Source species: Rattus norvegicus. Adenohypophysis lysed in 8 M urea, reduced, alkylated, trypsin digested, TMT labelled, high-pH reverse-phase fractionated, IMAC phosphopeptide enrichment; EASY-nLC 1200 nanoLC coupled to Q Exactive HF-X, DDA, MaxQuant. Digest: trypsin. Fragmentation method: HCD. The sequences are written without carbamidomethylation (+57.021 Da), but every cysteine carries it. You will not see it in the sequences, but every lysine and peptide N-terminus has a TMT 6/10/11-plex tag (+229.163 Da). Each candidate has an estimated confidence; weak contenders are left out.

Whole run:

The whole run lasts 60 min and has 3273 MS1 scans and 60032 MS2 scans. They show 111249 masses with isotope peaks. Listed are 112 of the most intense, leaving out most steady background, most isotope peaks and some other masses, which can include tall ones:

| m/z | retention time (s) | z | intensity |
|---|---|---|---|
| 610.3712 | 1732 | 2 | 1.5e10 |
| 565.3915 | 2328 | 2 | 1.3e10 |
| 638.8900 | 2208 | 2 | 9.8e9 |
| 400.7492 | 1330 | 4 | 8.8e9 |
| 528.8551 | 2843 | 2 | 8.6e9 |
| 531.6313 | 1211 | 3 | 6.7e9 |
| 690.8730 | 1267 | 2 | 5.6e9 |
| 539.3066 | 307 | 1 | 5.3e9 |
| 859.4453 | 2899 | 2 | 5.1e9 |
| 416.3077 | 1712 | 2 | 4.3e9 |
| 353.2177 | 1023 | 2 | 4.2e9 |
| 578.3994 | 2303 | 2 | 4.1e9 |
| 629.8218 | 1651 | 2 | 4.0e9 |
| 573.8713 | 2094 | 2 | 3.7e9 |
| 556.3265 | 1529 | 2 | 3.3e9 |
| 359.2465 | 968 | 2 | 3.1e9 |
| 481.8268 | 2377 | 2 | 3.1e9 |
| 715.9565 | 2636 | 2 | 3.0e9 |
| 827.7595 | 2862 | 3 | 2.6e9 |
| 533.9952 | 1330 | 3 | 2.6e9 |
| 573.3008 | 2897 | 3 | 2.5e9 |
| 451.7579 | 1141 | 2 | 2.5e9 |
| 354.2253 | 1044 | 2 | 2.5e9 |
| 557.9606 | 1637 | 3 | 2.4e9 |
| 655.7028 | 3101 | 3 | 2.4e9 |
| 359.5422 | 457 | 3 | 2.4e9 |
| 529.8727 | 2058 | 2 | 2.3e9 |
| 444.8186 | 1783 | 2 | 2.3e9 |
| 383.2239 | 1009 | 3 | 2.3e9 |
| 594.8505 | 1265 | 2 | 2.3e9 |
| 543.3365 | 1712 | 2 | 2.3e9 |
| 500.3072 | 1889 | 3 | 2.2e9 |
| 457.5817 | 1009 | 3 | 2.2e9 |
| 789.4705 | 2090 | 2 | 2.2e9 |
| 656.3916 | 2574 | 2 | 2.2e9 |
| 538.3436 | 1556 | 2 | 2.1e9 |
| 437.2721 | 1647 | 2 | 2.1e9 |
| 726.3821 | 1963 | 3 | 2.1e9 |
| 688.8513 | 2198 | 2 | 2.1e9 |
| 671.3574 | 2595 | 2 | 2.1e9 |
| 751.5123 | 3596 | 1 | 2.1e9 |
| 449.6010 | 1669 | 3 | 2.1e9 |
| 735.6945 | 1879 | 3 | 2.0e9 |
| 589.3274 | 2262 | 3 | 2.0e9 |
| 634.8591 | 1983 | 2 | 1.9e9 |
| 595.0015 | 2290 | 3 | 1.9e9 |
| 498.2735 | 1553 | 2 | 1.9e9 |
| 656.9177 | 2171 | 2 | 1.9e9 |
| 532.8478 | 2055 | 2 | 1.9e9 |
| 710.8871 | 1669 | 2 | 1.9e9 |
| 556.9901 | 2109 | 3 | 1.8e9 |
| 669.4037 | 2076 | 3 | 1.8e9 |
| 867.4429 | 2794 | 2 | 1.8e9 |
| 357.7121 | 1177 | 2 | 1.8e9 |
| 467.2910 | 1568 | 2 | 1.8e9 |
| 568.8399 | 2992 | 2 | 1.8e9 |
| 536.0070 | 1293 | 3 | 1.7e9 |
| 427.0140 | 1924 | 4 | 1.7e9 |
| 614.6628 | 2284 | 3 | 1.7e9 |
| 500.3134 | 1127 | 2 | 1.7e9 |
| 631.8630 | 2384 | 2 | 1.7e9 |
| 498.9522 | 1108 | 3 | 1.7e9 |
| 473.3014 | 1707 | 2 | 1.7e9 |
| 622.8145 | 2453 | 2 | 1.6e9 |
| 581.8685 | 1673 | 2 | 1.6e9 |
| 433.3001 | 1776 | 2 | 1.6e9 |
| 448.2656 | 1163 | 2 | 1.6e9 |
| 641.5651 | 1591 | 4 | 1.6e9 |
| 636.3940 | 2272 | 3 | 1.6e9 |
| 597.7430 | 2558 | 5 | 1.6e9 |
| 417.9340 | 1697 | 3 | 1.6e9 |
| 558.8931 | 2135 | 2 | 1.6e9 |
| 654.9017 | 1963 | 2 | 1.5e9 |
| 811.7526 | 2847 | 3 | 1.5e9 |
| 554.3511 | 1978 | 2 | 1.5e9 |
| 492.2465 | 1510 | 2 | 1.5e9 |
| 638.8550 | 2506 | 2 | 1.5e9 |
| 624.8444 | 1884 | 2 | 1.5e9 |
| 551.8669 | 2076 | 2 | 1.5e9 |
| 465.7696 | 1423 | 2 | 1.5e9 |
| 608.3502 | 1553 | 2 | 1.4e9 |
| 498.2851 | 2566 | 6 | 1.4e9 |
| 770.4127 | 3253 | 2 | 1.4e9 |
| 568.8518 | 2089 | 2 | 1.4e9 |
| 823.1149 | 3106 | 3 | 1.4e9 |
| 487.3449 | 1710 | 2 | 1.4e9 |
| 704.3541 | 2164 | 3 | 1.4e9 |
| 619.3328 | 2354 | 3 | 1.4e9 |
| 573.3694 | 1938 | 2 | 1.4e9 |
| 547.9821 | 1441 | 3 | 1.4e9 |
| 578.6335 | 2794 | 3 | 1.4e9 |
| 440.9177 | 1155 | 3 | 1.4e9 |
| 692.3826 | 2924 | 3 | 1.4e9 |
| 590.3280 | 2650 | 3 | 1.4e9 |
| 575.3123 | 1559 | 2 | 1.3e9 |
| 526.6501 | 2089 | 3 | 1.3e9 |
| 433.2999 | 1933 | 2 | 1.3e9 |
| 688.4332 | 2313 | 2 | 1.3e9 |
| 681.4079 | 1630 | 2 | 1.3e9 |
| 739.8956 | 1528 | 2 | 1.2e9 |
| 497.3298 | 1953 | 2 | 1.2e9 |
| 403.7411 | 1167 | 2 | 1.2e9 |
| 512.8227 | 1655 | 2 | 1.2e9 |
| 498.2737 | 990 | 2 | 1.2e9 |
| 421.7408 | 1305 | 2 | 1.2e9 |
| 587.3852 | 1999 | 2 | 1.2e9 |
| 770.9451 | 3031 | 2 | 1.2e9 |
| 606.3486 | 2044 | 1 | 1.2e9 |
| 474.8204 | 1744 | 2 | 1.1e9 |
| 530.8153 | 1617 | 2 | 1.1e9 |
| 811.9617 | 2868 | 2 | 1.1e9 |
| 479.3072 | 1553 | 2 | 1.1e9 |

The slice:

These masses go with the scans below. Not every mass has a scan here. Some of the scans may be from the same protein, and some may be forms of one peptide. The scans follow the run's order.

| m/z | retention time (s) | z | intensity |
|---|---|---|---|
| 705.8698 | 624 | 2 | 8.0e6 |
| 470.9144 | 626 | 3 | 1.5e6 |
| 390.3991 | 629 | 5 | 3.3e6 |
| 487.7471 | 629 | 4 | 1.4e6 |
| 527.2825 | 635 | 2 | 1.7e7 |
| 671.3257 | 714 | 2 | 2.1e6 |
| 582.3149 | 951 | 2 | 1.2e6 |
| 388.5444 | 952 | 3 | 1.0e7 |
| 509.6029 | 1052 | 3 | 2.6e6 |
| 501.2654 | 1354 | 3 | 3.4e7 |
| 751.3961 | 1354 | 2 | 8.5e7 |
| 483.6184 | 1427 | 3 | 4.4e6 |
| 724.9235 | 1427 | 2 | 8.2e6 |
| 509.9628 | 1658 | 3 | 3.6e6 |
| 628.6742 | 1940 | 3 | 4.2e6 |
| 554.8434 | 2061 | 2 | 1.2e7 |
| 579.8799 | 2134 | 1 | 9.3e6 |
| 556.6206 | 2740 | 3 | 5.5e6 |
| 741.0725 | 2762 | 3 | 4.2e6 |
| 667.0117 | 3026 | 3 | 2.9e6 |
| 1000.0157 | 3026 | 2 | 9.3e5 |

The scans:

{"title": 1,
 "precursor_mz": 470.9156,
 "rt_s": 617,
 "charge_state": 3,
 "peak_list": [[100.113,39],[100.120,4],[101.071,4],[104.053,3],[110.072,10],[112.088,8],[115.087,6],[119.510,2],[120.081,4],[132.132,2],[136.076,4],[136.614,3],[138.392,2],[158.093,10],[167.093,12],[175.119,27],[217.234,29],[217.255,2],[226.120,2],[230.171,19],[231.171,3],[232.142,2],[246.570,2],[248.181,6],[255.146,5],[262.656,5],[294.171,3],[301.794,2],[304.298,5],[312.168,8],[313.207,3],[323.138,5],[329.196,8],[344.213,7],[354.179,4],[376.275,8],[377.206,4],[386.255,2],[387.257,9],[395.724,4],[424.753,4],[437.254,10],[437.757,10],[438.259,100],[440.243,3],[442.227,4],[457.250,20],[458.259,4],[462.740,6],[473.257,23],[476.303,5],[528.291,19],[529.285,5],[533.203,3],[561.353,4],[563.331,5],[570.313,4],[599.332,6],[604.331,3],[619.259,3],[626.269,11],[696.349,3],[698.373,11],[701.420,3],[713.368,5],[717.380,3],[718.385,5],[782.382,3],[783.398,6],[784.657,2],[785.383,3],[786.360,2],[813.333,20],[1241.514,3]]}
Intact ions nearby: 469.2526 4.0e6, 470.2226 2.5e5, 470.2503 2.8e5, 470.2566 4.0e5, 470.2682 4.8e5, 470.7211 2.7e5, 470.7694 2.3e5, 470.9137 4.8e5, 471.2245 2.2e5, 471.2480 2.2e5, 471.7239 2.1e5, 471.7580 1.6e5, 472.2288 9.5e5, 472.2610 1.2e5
Matches:
1. NEPQNAAGAPGR, almost certain
Protein: small monomeric GTPase (Rab5c, F7ERX6)
Fragment annotation: 175.119 y1, 232.142 y2, 329.196 y3, 457.250 y5, 528.291 y6, 599.332 y7, 713.368 y8, 344.213 b1, 473.257 b2, 570.313 b3, 698.373 b4, 158.093 y1-NH3, 312.168 y3-NH3, 696.349 y8-NH3, 226.120 int. GAP, 101.071 Imm-Q, 112.088 Imm-R-NH3, 230.171 cleaved tag, 231.171 cleaved tag M+1

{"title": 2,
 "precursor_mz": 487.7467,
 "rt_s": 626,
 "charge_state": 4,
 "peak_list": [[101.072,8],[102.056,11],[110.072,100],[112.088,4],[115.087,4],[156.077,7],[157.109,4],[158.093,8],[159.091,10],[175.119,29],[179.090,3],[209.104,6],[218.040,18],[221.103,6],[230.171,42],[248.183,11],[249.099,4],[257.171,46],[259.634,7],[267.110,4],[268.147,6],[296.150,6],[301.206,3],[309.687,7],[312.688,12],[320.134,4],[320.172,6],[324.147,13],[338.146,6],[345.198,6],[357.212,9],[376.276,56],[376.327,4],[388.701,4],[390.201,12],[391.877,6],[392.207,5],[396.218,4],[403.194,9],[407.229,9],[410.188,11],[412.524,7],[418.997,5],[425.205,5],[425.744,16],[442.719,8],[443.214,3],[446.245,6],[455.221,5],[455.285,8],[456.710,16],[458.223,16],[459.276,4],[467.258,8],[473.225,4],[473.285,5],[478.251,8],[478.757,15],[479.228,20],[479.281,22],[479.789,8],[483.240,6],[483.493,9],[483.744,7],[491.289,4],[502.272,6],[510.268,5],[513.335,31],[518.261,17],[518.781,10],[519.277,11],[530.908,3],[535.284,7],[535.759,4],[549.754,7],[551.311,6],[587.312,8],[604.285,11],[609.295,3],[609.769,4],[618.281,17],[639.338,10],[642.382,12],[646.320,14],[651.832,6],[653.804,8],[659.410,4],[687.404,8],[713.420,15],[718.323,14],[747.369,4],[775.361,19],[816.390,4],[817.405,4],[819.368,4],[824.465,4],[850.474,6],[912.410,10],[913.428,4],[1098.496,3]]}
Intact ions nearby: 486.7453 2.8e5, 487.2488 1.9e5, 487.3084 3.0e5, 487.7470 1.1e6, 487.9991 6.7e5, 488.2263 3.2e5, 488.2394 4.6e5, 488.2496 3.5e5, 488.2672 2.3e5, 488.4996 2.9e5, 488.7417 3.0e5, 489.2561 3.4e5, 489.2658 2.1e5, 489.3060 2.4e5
Matches:
1. CQQEHWHAEHK, almost certain
Protein: Zinc finger MYND domain-containing protein 11 (Zmynd11, F7FKH2)
Fragment annotation: 376.276 y1, 513.335 y2, 257.171 y2 2+, 642.382 y3, 713.420 y4, 357.212 y4 2+, 850.474 y5, 425.744 y5 2+, 518.781 y6 2+, 587.312 y7 2+, 391.877 y7 3+, 651.832 y8 2+, 390.201 b1, 518.261 b2, 646.320 b3, 775.361 b4, 912.410 b5, 456.710 b5 2+, 1098.496 b6, 549.754 b6 2+, 618.281 b7 2+, 412.524 b7 3+, 653.804 b8 2+, 718.323 b9 2+, 312.688 y3-H2O 2+, 510.268 y6-NH3 2+, 609.769 b7-NH3 2+, 747.369 a4, 483.240 parent-H2O 4+, 483.493 parent-NH3 4+, 209.104 int. HA, 249.099 int. EH-H2O, 267.110 int. EH, 296.150 int. HW-CO, 320.134 int. HAE-H2O, 324.147 int. HW, 338.146 int. HAE, 101.072 Imm-Q, 102.056 Imm-E, 110.072 Imm-H, 159.091 Imm-W, 230.171 cleaved tag, 483.744 parent-NH3 4+ M+1
Looks chimeric with: FGGPVHHQAQR, 3+, precursor 488.27. Ions: 175.119 y1, 502.272 y4, 639.338 y5, 687.404 b5, 824.465 b6

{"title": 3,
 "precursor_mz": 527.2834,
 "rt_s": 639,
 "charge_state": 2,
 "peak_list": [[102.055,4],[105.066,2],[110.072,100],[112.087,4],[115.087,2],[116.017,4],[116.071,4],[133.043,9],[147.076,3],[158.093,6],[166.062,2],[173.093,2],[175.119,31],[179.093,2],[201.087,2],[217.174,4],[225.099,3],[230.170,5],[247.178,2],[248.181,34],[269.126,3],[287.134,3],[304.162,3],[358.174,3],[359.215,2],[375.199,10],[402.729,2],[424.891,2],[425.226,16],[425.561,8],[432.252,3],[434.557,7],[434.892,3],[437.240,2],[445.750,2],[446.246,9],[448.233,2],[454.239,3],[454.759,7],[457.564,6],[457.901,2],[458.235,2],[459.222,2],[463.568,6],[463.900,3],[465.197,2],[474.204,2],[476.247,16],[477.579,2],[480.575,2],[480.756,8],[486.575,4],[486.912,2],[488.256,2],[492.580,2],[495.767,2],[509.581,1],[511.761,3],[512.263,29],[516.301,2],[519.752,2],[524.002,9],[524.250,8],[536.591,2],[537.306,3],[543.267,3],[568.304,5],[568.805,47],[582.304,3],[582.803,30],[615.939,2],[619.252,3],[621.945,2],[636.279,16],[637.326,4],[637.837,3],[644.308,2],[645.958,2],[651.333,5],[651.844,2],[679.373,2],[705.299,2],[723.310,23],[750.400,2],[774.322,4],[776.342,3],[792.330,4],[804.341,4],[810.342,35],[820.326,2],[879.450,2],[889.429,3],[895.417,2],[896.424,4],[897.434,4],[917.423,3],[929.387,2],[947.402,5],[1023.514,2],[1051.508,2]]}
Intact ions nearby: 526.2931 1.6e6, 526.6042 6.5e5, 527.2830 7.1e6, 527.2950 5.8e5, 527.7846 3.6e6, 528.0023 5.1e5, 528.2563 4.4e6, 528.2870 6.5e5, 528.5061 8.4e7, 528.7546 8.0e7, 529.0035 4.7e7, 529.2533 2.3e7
Matches:
1. AQSYAER, about even
Protein: Phosphoribosyl pyrophosphate synthase-associated protein 1 (Prpsap1, Q63468), if the peptide is right
Fragment annotation: 175.119 y1, 304.162 y2, 375.199 y3, 516.301 b3, 750.400 b5, 879.450 b6, 158.093 y1-NH3, 287.134 y2-NH3, 358.174 y3-NH3, 102.055 Imm-E, 112.087 Imm-R-NH3, 230.170 cleaved tag

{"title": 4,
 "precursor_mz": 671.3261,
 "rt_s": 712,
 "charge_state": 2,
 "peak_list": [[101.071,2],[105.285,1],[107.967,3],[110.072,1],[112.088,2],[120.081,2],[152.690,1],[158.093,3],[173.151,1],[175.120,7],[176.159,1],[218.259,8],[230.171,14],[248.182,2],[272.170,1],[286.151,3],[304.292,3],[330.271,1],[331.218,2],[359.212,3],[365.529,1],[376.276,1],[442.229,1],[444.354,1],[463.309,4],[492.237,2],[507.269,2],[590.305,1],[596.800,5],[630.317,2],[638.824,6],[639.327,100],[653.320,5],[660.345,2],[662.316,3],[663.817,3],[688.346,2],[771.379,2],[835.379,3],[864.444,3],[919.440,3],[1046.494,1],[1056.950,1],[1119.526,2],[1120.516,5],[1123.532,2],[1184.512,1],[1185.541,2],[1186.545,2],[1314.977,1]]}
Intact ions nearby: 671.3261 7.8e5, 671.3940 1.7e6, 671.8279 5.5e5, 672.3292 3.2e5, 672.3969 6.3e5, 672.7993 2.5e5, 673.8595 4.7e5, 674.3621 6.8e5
Matches: unidentified

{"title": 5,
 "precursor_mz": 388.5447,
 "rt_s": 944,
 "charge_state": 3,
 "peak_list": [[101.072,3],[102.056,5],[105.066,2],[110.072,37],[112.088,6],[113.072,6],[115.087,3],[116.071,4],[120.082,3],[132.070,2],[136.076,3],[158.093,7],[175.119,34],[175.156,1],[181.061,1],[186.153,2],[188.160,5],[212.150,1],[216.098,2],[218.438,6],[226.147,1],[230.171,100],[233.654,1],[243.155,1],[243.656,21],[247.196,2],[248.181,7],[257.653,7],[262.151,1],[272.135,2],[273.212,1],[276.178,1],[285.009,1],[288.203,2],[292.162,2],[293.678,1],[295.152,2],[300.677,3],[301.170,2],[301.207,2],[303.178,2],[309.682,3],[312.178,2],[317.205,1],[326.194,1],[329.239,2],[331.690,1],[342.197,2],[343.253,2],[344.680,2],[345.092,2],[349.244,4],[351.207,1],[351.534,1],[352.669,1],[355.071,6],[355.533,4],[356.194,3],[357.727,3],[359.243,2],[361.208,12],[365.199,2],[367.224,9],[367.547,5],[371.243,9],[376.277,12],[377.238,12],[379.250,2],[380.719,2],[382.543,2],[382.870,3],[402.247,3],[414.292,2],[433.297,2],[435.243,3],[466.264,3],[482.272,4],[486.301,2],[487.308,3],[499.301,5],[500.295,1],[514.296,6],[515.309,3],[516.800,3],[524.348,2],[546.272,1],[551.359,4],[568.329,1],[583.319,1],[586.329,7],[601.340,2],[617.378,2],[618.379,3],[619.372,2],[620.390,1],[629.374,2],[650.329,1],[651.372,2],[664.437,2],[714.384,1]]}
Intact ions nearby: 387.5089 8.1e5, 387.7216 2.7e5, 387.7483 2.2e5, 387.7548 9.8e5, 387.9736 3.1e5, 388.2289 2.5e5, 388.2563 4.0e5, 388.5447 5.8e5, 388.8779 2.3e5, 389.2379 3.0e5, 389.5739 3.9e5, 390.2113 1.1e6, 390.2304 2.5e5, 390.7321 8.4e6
Matches:
1. FHSQLM[Oxidation]R, highly likely
Protein: Signal recognition particle 9 kDa protein (Srp9, A6JGK9)
Fragment annotation: 175.119 y1, 435.243 y3, 650.329 y5, 377.238 b1, 514.296 b2, 257.653 b2 2+, 601.340 b3, 301.170 b3 2+, 365.199 b4 2+, 158.093 y1-NH3, 371.243 y3-CH4SO, 499.301 y4-CH4SO, 546.272 y4-NH3, 586.329 y5-CH4SO, 583.319 b3-H2O, 292.162 b3-H2O 2+, 356.194 b4-H2O 2+, 349.244 a1, 486.301 a2, 382.543 parent-H2O 3+, 382.870 parent-NH3 3+, 101.072 Imm-Q, 110.072 Imm-H, 112.088 Imm-R-NH3, 120.082 Imm-F, 230.171 cleaved tag

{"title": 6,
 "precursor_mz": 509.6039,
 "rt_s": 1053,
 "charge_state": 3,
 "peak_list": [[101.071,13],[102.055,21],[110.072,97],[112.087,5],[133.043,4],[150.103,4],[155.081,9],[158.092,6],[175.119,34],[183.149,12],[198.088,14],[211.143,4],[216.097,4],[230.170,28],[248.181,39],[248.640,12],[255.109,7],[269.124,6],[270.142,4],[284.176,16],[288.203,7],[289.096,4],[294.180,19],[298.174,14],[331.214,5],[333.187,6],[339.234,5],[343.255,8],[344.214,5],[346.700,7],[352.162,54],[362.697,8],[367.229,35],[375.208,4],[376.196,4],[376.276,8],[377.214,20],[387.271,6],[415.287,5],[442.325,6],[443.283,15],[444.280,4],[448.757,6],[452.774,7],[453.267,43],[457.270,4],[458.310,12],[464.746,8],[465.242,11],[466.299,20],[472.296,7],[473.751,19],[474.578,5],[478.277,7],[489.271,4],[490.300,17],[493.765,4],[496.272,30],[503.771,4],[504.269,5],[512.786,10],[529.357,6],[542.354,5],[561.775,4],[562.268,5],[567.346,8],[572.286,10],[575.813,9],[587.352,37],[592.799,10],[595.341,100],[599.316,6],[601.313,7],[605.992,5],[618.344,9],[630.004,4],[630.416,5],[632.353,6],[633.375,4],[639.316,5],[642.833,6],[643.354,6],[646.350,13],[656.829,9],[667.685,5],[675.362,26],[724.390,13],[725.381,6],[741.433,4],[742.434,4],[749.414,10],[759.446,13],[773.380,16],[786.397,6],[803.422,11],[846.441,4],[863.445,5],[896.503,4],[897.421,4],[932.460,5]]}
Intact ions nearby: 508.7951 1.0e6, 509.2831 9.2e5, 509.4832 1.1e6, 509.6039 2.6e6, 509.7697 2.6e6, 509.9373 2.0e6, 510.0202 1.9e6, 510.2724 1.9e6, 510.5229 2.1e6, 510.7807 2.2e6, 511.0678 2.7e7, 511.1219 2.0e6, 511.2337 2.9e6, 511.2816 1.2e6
Matches:
1. HEVEQGCAVLR, almost certain
Protein: Talin rod domain-containing protein 1 (Tlnrd1, F7FGC8)
Fragment annotation: 175.119 y1, 288.203 y2, 387.271 y3, 458.310 y4, 618.344 y5, 675.362 y6, 803.422 y7, 932.460 y8, 367.229 b1, 496.272 b2, 248.640 b2 2+, 595.341 b3, 298.174 b3 2+, 724.390 b4, 362.697 b4 2+, 158.092 y1-NH3, 601.313 y5-NH3, 786.397 y7-NH3, 339.234 a1, 567.346 a3, 289.096 int. GCA, 101.071 Imm-Q, 102.055 Imm-E, 110.072 Imm-H, 112.087 Imm-R-NH3, 133.043 Imm-C(cam), 230.170 cleaved tag

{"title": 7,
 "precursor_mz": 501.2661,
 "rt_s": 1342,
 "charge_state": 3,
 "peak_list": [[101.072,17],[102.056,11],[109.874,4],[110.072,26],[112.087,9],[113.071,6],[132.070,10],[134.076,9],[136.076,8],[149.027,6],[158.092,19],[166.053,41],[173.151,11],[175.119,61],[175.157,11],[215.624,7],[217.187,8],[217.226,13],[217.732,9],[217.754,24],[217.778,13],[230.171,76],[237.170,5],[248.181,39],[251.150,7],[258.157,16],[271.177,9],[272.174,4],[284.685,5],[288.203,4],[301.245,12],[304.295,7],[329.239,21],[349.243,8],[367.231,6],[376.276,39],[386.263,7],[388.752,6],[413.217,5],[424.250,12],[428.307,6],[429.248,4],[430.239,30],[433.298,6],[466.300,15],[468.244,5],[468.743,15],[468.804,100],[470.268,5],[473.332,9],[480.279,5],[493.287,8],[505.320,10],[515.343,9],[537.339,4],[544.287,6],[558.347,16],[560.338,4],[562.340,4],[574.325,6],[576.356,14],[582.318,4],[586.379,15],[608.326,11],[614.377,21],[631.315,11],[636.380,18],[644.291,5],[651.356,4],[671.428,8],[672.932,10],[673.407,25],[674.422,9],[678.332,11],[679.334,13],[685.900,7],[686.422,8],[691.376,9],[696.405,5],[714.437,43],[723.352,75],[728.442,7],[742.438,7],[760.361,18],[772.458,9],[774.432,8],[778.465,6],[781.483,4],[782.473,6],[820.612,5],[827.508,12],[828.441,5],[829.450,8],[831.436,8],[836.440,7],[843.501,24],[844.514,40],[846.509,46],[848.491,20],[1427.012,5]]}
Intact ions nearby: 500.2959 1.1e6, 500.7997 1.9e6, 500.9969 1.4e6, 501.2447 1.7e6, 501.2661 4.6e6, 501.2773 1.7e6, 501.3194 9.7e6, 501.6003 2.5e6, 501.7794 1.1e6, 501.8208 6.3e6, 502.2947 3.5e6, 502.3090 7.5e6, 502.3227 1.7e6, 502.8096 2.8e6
Matches:
1. GVDLQESNPASR, highly likely
Protein: small monomeric GTPase (Rab5c, F7ERX6)
Fragment annotation: 175.119 y1, 430.239 y4, 215.624 y4 2+, 544.287 y5, 631.315 y6, 760.361 y7, 386.263 b2, 614.377 b4, 742.438 b5, 158.092 y1-NH3, 413.217 y4-NH3, 586.379 a4, 714.437 a5, 101.072 Imm-Q, 102.056 Imm-E, 112.087 Imm-R-NH3, 230.171 cleaved tag

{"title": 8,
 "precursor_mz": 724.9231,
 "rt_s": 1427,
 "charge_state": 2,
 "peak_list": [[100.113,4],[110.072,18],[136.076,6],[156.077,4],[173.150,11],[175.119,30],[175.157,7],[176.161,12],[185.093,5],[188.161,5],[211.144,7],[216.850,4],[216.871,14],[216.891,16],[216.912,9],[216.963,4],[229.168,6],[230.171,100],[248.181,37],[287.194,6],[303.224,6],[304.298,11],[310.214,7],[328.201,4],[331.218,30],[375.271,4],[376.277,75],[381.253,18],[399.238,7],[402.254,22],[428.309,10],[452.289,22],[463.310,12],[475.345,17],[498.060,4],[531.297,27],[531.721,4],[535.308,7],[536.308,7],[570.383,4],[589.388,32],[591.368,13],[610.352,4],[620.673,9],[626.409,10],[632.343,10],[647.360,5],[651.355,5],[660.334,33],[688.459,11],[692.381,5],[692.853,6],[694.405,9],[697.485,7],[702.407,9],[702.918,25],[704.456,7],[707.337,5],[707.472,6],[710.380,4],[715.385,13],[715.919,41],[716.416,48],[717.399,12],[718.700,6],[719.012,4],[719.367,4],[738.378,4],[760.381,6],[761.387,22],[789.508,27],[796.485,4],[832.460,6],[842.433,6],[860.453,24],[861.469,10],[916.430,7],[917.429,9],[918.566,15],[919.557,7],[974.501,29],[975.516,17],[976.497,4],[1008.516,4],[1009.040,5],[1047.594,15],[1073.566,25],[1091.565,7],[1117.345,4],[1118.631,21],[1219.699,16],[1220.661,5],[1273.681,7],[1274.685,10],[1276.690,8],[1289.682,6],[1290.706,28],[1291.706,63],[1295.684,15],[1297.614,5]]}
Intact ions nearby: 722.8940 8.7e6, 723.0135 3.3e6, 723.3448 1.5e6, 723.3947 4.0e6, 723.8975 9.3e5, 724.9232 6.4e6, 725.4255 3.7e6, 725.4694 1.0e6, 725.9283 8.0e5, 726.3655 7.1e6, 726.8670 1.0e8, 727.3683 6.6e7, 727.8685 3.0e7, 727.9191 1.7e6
Matches:
1. TAEETVNVK, almost certain
Protein: WD repeat domain 47 (Wdr47, G3V9M3)
Fragment annotation: 376.277 y1, 475.345 y2, 589.388 y3, 688.459 y4, 789.508 y5, 1047.594 y7, 1118.631 y8, 331.218 b1, 402.254 b2, 531.297 b3, 660.334 b4, 761.387 b5, 860.453 b6, 974.501 b7, 1073.566 b8, 842.433 b6-H2O, 303.224 a1, 632.343 a4, 832.460 a6, 715.919 parent-H2O 2+, 716.416 parent-NH3 2+, 230.171 cleaved tag

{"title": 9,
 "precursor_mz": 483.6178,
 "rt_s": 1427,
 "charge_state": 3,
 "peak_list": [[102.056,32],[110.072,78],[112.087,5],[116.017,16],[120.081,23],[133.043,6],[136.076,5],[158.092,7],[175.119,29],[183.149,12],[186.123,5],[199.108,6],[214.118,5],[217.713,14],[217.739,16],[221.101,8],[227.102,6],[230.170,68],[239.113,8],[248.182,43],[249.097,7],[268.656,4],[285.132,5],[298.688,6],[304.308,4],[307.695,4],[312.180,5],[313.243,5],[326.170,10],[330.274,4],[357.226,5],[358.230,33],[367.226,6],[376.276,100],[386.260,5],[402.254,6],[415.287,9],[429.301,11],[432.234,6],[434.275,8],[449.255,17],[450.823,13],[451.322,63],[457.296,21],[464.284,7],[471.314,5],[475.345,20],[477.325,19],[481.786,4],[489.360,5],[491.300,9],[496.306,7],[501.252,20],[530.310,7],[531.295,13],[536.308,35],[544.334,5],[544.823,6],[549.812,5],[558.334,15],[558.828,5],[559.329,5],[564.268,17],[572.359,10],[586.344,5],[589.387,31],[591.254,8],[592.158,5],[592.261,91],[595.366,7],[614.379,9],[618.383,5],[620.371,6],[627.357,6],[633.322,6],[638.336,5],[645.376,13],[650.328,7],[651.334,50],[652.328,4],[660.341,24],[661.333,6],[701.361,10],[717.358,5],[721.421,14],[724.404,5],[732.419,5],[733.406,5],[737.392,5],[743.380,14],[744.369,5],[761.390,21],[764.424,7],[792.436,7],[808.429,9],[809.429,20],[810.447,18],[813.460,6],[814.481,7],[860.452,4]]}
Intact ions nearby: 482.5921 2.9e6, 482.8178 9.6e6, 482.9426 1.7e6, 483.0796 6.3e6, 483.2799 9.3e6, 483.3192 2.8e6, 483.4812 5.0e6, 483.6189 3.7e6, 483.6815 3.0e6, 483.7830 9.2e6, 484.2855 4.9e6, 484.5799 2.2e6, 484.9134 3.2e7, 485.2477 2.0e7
The same neutral mass as scan 8, at another charge and at about the same time. Shared peaks include scan 8's b2, b3, b4, b5, b6, y1, y2 and y3.
Matches:
1. TAEETVNVK, almost certain
Protein: WD repeat domain 47 (Wdr47, G3V9M3)
Fragment annotation: 376.276 y1, 475.345 y2, 589.387 y3, 402.254 b2, 531.295 b3, 660.341 b4, 761.390 b5, 860.452 b6, 572.359 y3-NH3, 743.380 b5-H2O, 102.056 Imm-E, 230.170 cleaved tag

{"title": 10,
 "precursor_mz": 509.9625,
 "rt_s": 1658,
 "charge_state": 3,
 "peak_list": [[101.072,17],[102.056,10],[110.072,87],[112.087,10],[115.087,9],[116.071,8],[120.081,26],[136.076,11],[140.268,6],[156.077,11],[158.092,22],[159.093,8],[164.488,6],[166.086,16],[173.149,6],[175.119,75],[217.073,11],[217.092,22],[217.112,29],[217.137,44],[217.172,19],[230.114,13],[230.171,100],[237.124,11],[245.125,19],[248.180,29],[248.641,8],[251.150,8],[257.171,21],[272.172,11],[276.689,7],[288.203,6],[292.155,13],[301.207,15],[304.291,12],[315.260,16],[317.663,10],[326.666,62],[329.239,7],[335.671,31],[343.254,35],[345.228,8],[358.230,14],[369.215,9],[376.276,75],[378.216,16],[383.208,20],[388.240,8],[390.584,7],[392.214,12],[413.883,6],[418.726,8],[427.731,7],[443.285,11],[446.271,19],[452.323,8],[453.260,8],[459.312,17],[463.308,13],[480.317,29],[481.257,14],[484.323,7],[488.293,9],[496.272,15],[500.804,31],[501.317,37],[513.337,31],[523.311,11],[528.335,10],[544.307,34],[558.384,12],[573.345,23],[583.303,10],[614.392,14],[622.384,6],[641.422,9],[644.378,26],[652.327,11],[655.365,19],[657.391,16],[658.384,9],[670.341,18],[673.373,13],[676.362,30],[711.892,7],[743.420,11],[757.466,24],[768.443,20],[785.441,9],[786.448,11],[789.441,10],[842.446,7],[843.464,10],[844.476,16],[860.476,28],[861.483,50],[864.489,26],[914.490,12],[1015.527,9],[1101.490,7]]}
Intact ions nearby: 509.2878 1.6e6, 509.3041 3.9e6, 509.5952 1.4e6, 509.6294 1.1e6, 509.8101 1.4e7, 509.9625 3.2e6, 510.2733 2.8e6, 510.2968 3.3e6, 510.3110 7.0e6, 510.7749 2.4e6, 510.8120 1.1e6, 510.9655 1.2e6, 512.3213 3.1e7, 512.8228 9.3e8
Matches:
1. QWLQETHK, almost certain
Protein: SEC14-like protein 1 (Sec14l1, A6HL08)
Fragment annotation: 376.276 y1, 513.337 y2, 257.171 y2 2+, 614.392 y3, 743.420 y4, 358.230 b1, 544.307 b2, 657.391 b3, 785.441 b4, 914.490 b5, 1015.527 b6, 427.731 y5-NH3 2+, 101.072 Imm-Q, 102.056 Imm-E, 110.072 Imm-H, 159.093 Imm-W, 230.171 cleaved tag

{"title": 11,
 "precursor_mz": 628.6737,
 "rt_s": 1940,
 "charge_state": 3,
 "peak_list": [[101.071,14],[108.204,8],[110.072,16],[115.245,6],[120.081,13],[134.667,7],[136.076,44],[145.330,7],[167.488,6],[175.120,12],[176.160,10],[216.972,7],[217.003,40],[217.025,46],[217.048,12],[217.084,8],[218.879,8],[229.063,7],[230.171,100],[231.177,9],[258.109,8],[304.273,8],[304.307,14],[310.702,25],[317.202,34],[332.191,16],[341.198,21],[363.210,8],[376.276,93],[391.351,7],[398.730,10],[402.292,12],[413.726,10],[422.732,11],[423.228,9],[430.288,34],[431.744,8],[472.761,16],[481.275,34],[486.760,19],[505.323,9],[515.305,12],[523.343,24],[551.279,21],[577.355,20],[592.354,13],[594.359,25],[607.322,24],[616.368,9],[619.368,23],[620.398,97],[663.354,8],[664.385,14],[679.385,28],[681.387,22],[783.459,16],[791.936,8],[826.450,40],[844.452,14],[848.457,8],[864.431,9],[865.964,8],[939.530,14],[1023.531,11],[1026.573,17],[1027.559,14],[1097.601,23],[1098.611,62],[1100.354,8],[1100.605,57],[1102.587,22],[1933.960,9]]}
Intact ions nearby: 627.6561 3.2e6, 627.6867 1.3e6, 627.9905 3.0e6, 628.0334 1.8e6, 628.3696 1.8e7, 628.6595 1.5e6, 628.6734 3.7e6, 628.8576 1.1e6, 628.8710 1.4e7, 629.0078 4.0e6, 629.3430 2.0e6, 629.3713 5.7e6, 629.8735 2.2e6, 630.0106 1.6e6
Matches:
1. NHISYQEYPFK, almost certain
Protein: UDP-GalNAc:beta-1,3-N-acetylgalactosaminyltransferase 1 (B3galnt1, Q6AY39)
Fragment annotation: 376.276 y1, 523.343 y2, 620.398 y3, 310.702 y3 2+, 783.459 y4, 481.275 b2, 594.359 b3, 681.387 b4, 341.198 b4 2+, 844.452 b5, 422.732 b5 2+, 486.760 b6 2+, 551.279 b7 2+, 1023.531 y6-NH3, 332.191 b4-H2O 2+, 826.450 b5-H2O, 413.726 b5-H2O 2+, 101.071 Imm-Q, 110.072 Imm-H, 120.081 Imm-F, 136.076 Imm-Y, 230.171 cleaved tag
Looks chimeric with: SIFSSEK, 2+, precursor 628.37. Ions: 430.288 b2, 505.323 y2, 577.355 b3, 592.354 y3, 664.385 b4, 679.385 y4

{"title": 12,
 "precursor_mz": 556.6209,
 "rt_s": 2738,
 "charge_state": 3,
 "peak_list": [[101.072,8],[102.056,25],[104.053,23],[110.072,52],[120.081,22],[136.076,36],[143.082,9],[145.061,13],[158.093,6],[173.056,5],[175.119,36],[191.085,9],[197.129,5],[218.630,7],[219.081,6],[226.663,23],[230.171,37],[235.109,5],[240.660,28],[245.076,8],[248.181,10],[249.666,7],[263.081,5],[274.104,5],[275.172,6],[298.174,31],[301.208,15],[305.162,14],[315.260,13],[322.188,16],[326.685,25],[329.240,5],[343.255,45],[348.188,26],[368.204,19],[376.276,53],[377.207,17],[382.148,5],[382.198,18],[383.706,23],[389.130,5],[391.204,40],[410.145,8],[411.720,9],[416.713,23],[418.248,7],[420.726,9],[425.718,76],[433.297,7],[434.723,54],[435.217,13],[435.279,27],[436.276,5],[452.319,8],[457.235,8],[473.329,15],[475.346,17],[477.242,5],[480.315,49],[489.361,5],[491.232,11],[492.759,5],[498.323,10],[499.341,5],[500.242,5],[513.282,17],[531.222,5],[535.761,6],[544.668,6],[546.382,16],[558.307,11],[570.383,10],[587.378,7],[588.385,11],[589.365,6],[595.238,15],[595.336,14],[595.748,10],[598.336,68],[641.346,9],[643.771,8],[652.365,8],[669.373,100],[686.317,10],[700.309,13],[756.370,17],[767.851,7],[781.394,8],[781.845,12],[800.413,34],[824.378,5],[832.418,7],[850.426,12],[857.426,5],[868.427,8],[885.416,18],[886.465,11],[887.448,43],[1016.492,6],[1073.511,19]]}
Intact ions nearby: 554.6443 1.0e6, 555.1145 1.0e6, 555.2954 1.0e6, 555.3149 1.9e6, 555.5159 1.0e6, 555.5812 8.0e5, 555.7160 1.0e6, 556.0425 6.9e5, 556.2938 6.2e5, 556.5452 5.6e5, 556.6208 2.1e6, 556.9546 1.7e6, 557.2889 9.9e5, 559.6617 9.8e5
Matches:
1. IHN[Deamidated]GESMAYLFR, almost certain
Protein: Phosphoribosyl pyrophosphate synthase-associated protein 1 (Prpsap1, Q63468)
Fragment annotation: 175.119 y1, 322.188 y2, 598.336 y4, 669.373 y5, 800.413 y6, 887.448 y7, 1016.492 y8, 1073.511 y9, 343.255 b1, 480.315 b2, 240.660 b2 2+, 595.336 b3, 298.174 b3 2+, 652.365 b4, 326.685 b4 2+, 391.204 b5 2+, 434.723 b6 2+, 500.242 b7 2+, 535.761 b8 2+, 158.093 y1-NH3, 305.162 y2-NH3, 418.248 y3-NH3, 435.217 y7-H2O 2+, 382.198 b5-H2O 2+, 850.426 b6-H2O, 425.718 b6-H2O 2+, 491.232 b7-H2O 2+, 315.260 a1, 452.319 a2, 145.061 int. N[Deamidated]G-CO, 173.056 int. N[Deamidated]G, 191.085 int. SM-CO, 219.081 int. SM, 235.109 int. AY, 274.104 int. GES, 389.130 int. N[Deamidated]GES, 102.056 Imm-E, 104.053 Imm-M, 110.072 Imm-H, 120.081 Imm-F, 136.076 Imm-Y, 230.171 cleaved tag

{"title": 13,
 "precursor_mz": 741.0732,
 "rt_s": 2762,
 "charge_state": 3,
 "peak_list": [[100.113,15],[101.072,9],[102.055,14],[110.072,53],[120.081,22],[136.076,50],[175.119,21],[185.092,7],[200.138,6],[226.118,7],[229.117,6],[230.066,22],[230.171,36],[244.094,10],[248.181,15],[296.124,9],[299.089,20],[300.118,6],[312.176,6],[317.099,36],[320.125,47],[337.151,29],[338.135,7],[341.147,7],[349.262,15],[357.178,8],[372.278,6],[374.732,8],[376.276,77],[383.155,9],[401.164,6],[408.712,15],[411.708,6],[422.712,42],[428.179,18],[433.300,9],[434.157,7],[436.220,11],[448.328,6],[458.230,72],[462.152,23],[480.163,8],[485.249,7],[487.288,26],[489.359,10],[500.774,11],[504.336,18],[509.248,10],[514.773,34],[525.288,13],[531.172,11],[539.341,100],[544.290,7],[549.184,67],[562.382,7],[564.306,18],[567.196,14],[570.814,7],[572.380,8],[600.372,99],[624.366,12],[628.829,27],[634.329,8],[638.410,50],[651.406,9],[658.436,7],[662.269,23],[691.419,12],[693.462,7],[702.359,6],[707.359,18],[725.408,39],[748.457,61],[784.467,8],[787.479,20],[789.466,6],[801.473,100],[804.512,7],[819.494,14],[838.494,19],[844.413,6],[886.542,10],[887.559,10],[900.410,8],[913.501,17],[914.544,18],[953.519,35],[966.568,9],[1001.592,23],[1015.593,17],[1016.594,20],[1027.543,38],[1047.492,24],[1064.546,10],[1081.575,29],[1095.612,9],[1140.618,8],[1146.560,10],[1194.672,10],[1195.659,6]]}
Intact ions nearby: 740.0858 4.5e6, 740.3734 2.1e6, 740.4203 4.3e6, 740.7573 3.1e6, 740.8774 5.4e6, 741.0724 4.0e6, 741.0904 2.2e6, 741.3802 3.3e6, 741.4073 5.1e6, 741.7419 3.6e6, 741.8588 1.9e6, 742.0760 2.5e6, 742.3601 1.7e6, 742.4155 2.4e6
Matches:
1. AWIPSENIQDITVNVHR, almost certain
Protein: Zinc finger MYND domain-containing protein 11 (Zmynd11, F7FKH2)
Fragment annotation: 175.119 y1, 312.176 y2, 525.288 y4, 624.366 y5, 725.408 y6, 838.494 y7, 953.519 y8, 1081.575 y9, 1194.672 y10, 487.288 b2, 600.372 b3, 784.467 b5, 913.501 b6, 1027.543 b7, 1140.618 b8, 1064.546 y9-NH3, 572.380 a3, 357.178 int. ENI, 428.179 int. PSEN, 101.072 Imm-Q, 102.055 Imm-E, 110.072 Imm-H, 230.171 cleaved tag

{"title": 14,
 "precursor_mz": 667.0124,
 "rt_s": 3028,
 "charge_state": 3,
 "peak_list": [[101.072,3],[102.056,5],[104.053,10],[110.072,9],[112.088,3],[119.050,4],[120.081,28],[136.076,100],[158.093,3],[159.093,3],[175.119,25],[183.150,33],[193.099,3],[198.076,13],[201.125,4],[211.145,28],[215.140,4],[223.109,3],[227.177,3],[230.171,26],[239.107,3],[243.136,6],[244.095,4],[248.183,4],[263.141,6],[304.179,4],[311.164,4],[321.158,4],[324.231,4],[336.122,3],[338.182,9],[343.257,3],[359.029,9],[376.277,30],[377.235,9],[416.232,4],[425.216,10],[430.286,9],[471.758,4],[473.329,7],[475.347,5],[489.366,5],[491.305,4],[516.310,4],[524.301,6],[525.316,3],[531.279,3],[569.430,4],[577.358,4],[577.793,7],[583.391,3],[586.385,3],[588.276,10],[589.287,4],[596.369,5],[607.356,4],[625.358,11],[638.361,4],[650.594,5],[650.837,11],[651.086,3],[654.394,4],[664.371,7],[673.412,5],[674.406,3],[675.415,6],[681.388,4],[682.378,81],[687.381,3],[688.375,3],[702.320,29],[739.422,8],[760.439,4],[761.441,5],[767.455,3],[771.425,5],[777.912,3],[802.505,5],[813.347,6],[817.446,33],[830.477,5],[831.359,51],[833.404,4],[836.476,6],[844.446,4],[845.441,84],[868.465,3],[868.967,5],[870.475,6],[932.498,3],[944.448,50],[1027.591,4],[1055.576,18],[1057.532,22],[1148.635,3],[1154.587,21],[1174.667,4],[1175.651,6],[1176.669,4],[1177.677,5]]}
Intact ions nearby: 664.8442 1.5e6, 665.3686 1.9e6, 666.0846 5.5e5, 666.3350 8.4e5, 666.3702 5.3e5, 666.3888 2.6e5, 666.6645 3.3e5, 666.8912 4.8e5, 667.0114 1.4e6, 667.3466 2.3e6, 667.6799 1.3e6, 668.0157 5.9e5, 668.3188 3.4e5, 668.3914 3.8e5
Matches:
1. FFTGYPLIENYSYR, almost certain
Protein: UDP-GalNAc:beta-1,3-N-acetylgalactosaminyltransferase 1 (B3galnt1, Q6AY39)
Fragment annotation: 175.119 y1, 338.182 y2, 425.216 y3, 588.276 y4, 702.320 y5, 831.359 y6, 944.448 y7, 1057.532 y8, 1154.587 y9, 577.793 y9 2+, 377.235 b1, 524.301 b2, 625.358 b3, 682.378 b4, 845.441 b5, 1055.576 b7, 158.093 y1-NH3, 321.158 y2-NH3, 813.347 y6-H2O, 664.371 b4-H2O, 817.446 a5, 183.150 int. PL-CO, 211.145 int. PL, 215.140 int. IE-CO, 227.177 int. LI, 243.136 int. IE, 244.095 int. EN, 102.056 Imm-E, 112.088 Imm-R-NH3, 120.081 Imm-F, 136.076 Imm-Y, 230.171 cleaved tag

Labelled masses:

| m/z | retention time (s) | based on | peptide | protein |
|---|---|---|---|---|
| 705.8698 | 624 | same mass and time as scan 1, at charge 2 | NEPQNAAGAPGR | Rab5c |
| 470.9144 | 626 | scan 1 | NEPQNAAGAPGR | Rab5c |
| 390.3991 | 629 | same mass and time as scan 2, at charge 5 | CQQEHWHAEHK | Zmynd11 |
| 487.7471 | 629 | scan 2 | CQQEHWHAEHK | Zmynd11 |
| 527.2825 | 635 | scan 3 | AQSYAER (only a guess) | Prpsap1, if the peptide is right |
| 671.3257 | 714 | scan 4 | no label | - |
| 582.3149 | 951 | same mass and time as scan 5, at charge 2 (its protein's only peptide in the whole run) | FHSQLM[Oxidation]R | Srp9 (rests on one peptide) |
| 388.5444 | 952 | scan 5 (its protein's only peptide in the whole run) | FHSQLM[Oxidation]R | Srp9 (rests on one peptide) |
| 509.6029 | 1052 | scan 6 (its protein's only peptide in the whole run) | HEVEQGCAVLR | Tlnrd1 (rests on one peptide) |
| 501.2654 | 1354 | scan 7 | GVDLQESNPASR | Rab5c |
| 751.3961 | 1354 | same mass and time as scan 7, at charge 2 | GVDLQESNPASR | Rab5c |
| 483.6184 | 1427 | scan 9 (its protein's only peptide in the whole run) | TAEETVNVK | Wdr47 (rests on one peptide) |
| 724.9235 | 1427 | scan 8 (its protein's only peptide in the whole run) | TAEETVNVK | Wdr47 (rests on one peptide) |
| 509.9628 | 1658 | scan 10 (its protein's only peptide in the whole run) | QWLQETHK | Sec14l1 (rests on one peptide) |
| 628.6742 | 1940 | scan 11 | NHISYQEYPFK | B3galnt1 |
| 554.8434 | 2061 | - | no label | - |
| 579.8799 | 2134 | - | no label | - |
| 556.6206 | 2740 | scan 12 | IHN[Deamidated]GESMAYLFR | Prpsap1 |
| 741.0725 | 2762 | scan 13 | AWIPSENIQDITVNVHR | Zmynd11 |
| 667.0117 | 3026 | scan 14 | FFTGYPLIENYSYR | B3galnt1 |
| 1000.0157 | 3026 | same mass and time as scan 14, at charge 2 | FFTGYPLIENYSYR | B3galnt1 |

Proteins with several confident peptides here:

- Scans 1 and 7: 2 peptides of small monomeric GTPase (Rab5c, F7ERX6). These scans cover residues 185-196 and 199-210 of its 216 residues.
- Scans 2 and 13: 2 peptides of Zinc finger MYND domain-containing protein 11 (Zmynd11, F7FKH2). These scans cover residues 318-334 and 641-651 of its 658 residues.
- Scans 11 and 14: 2 peptides of UDP-GalNAc:beta-1,3-N-acetylgalactosaminyltransferase 1 (B3galnt1, Q6AY39). These scans cover residues 203-216 and 222-232 of its 331 residues.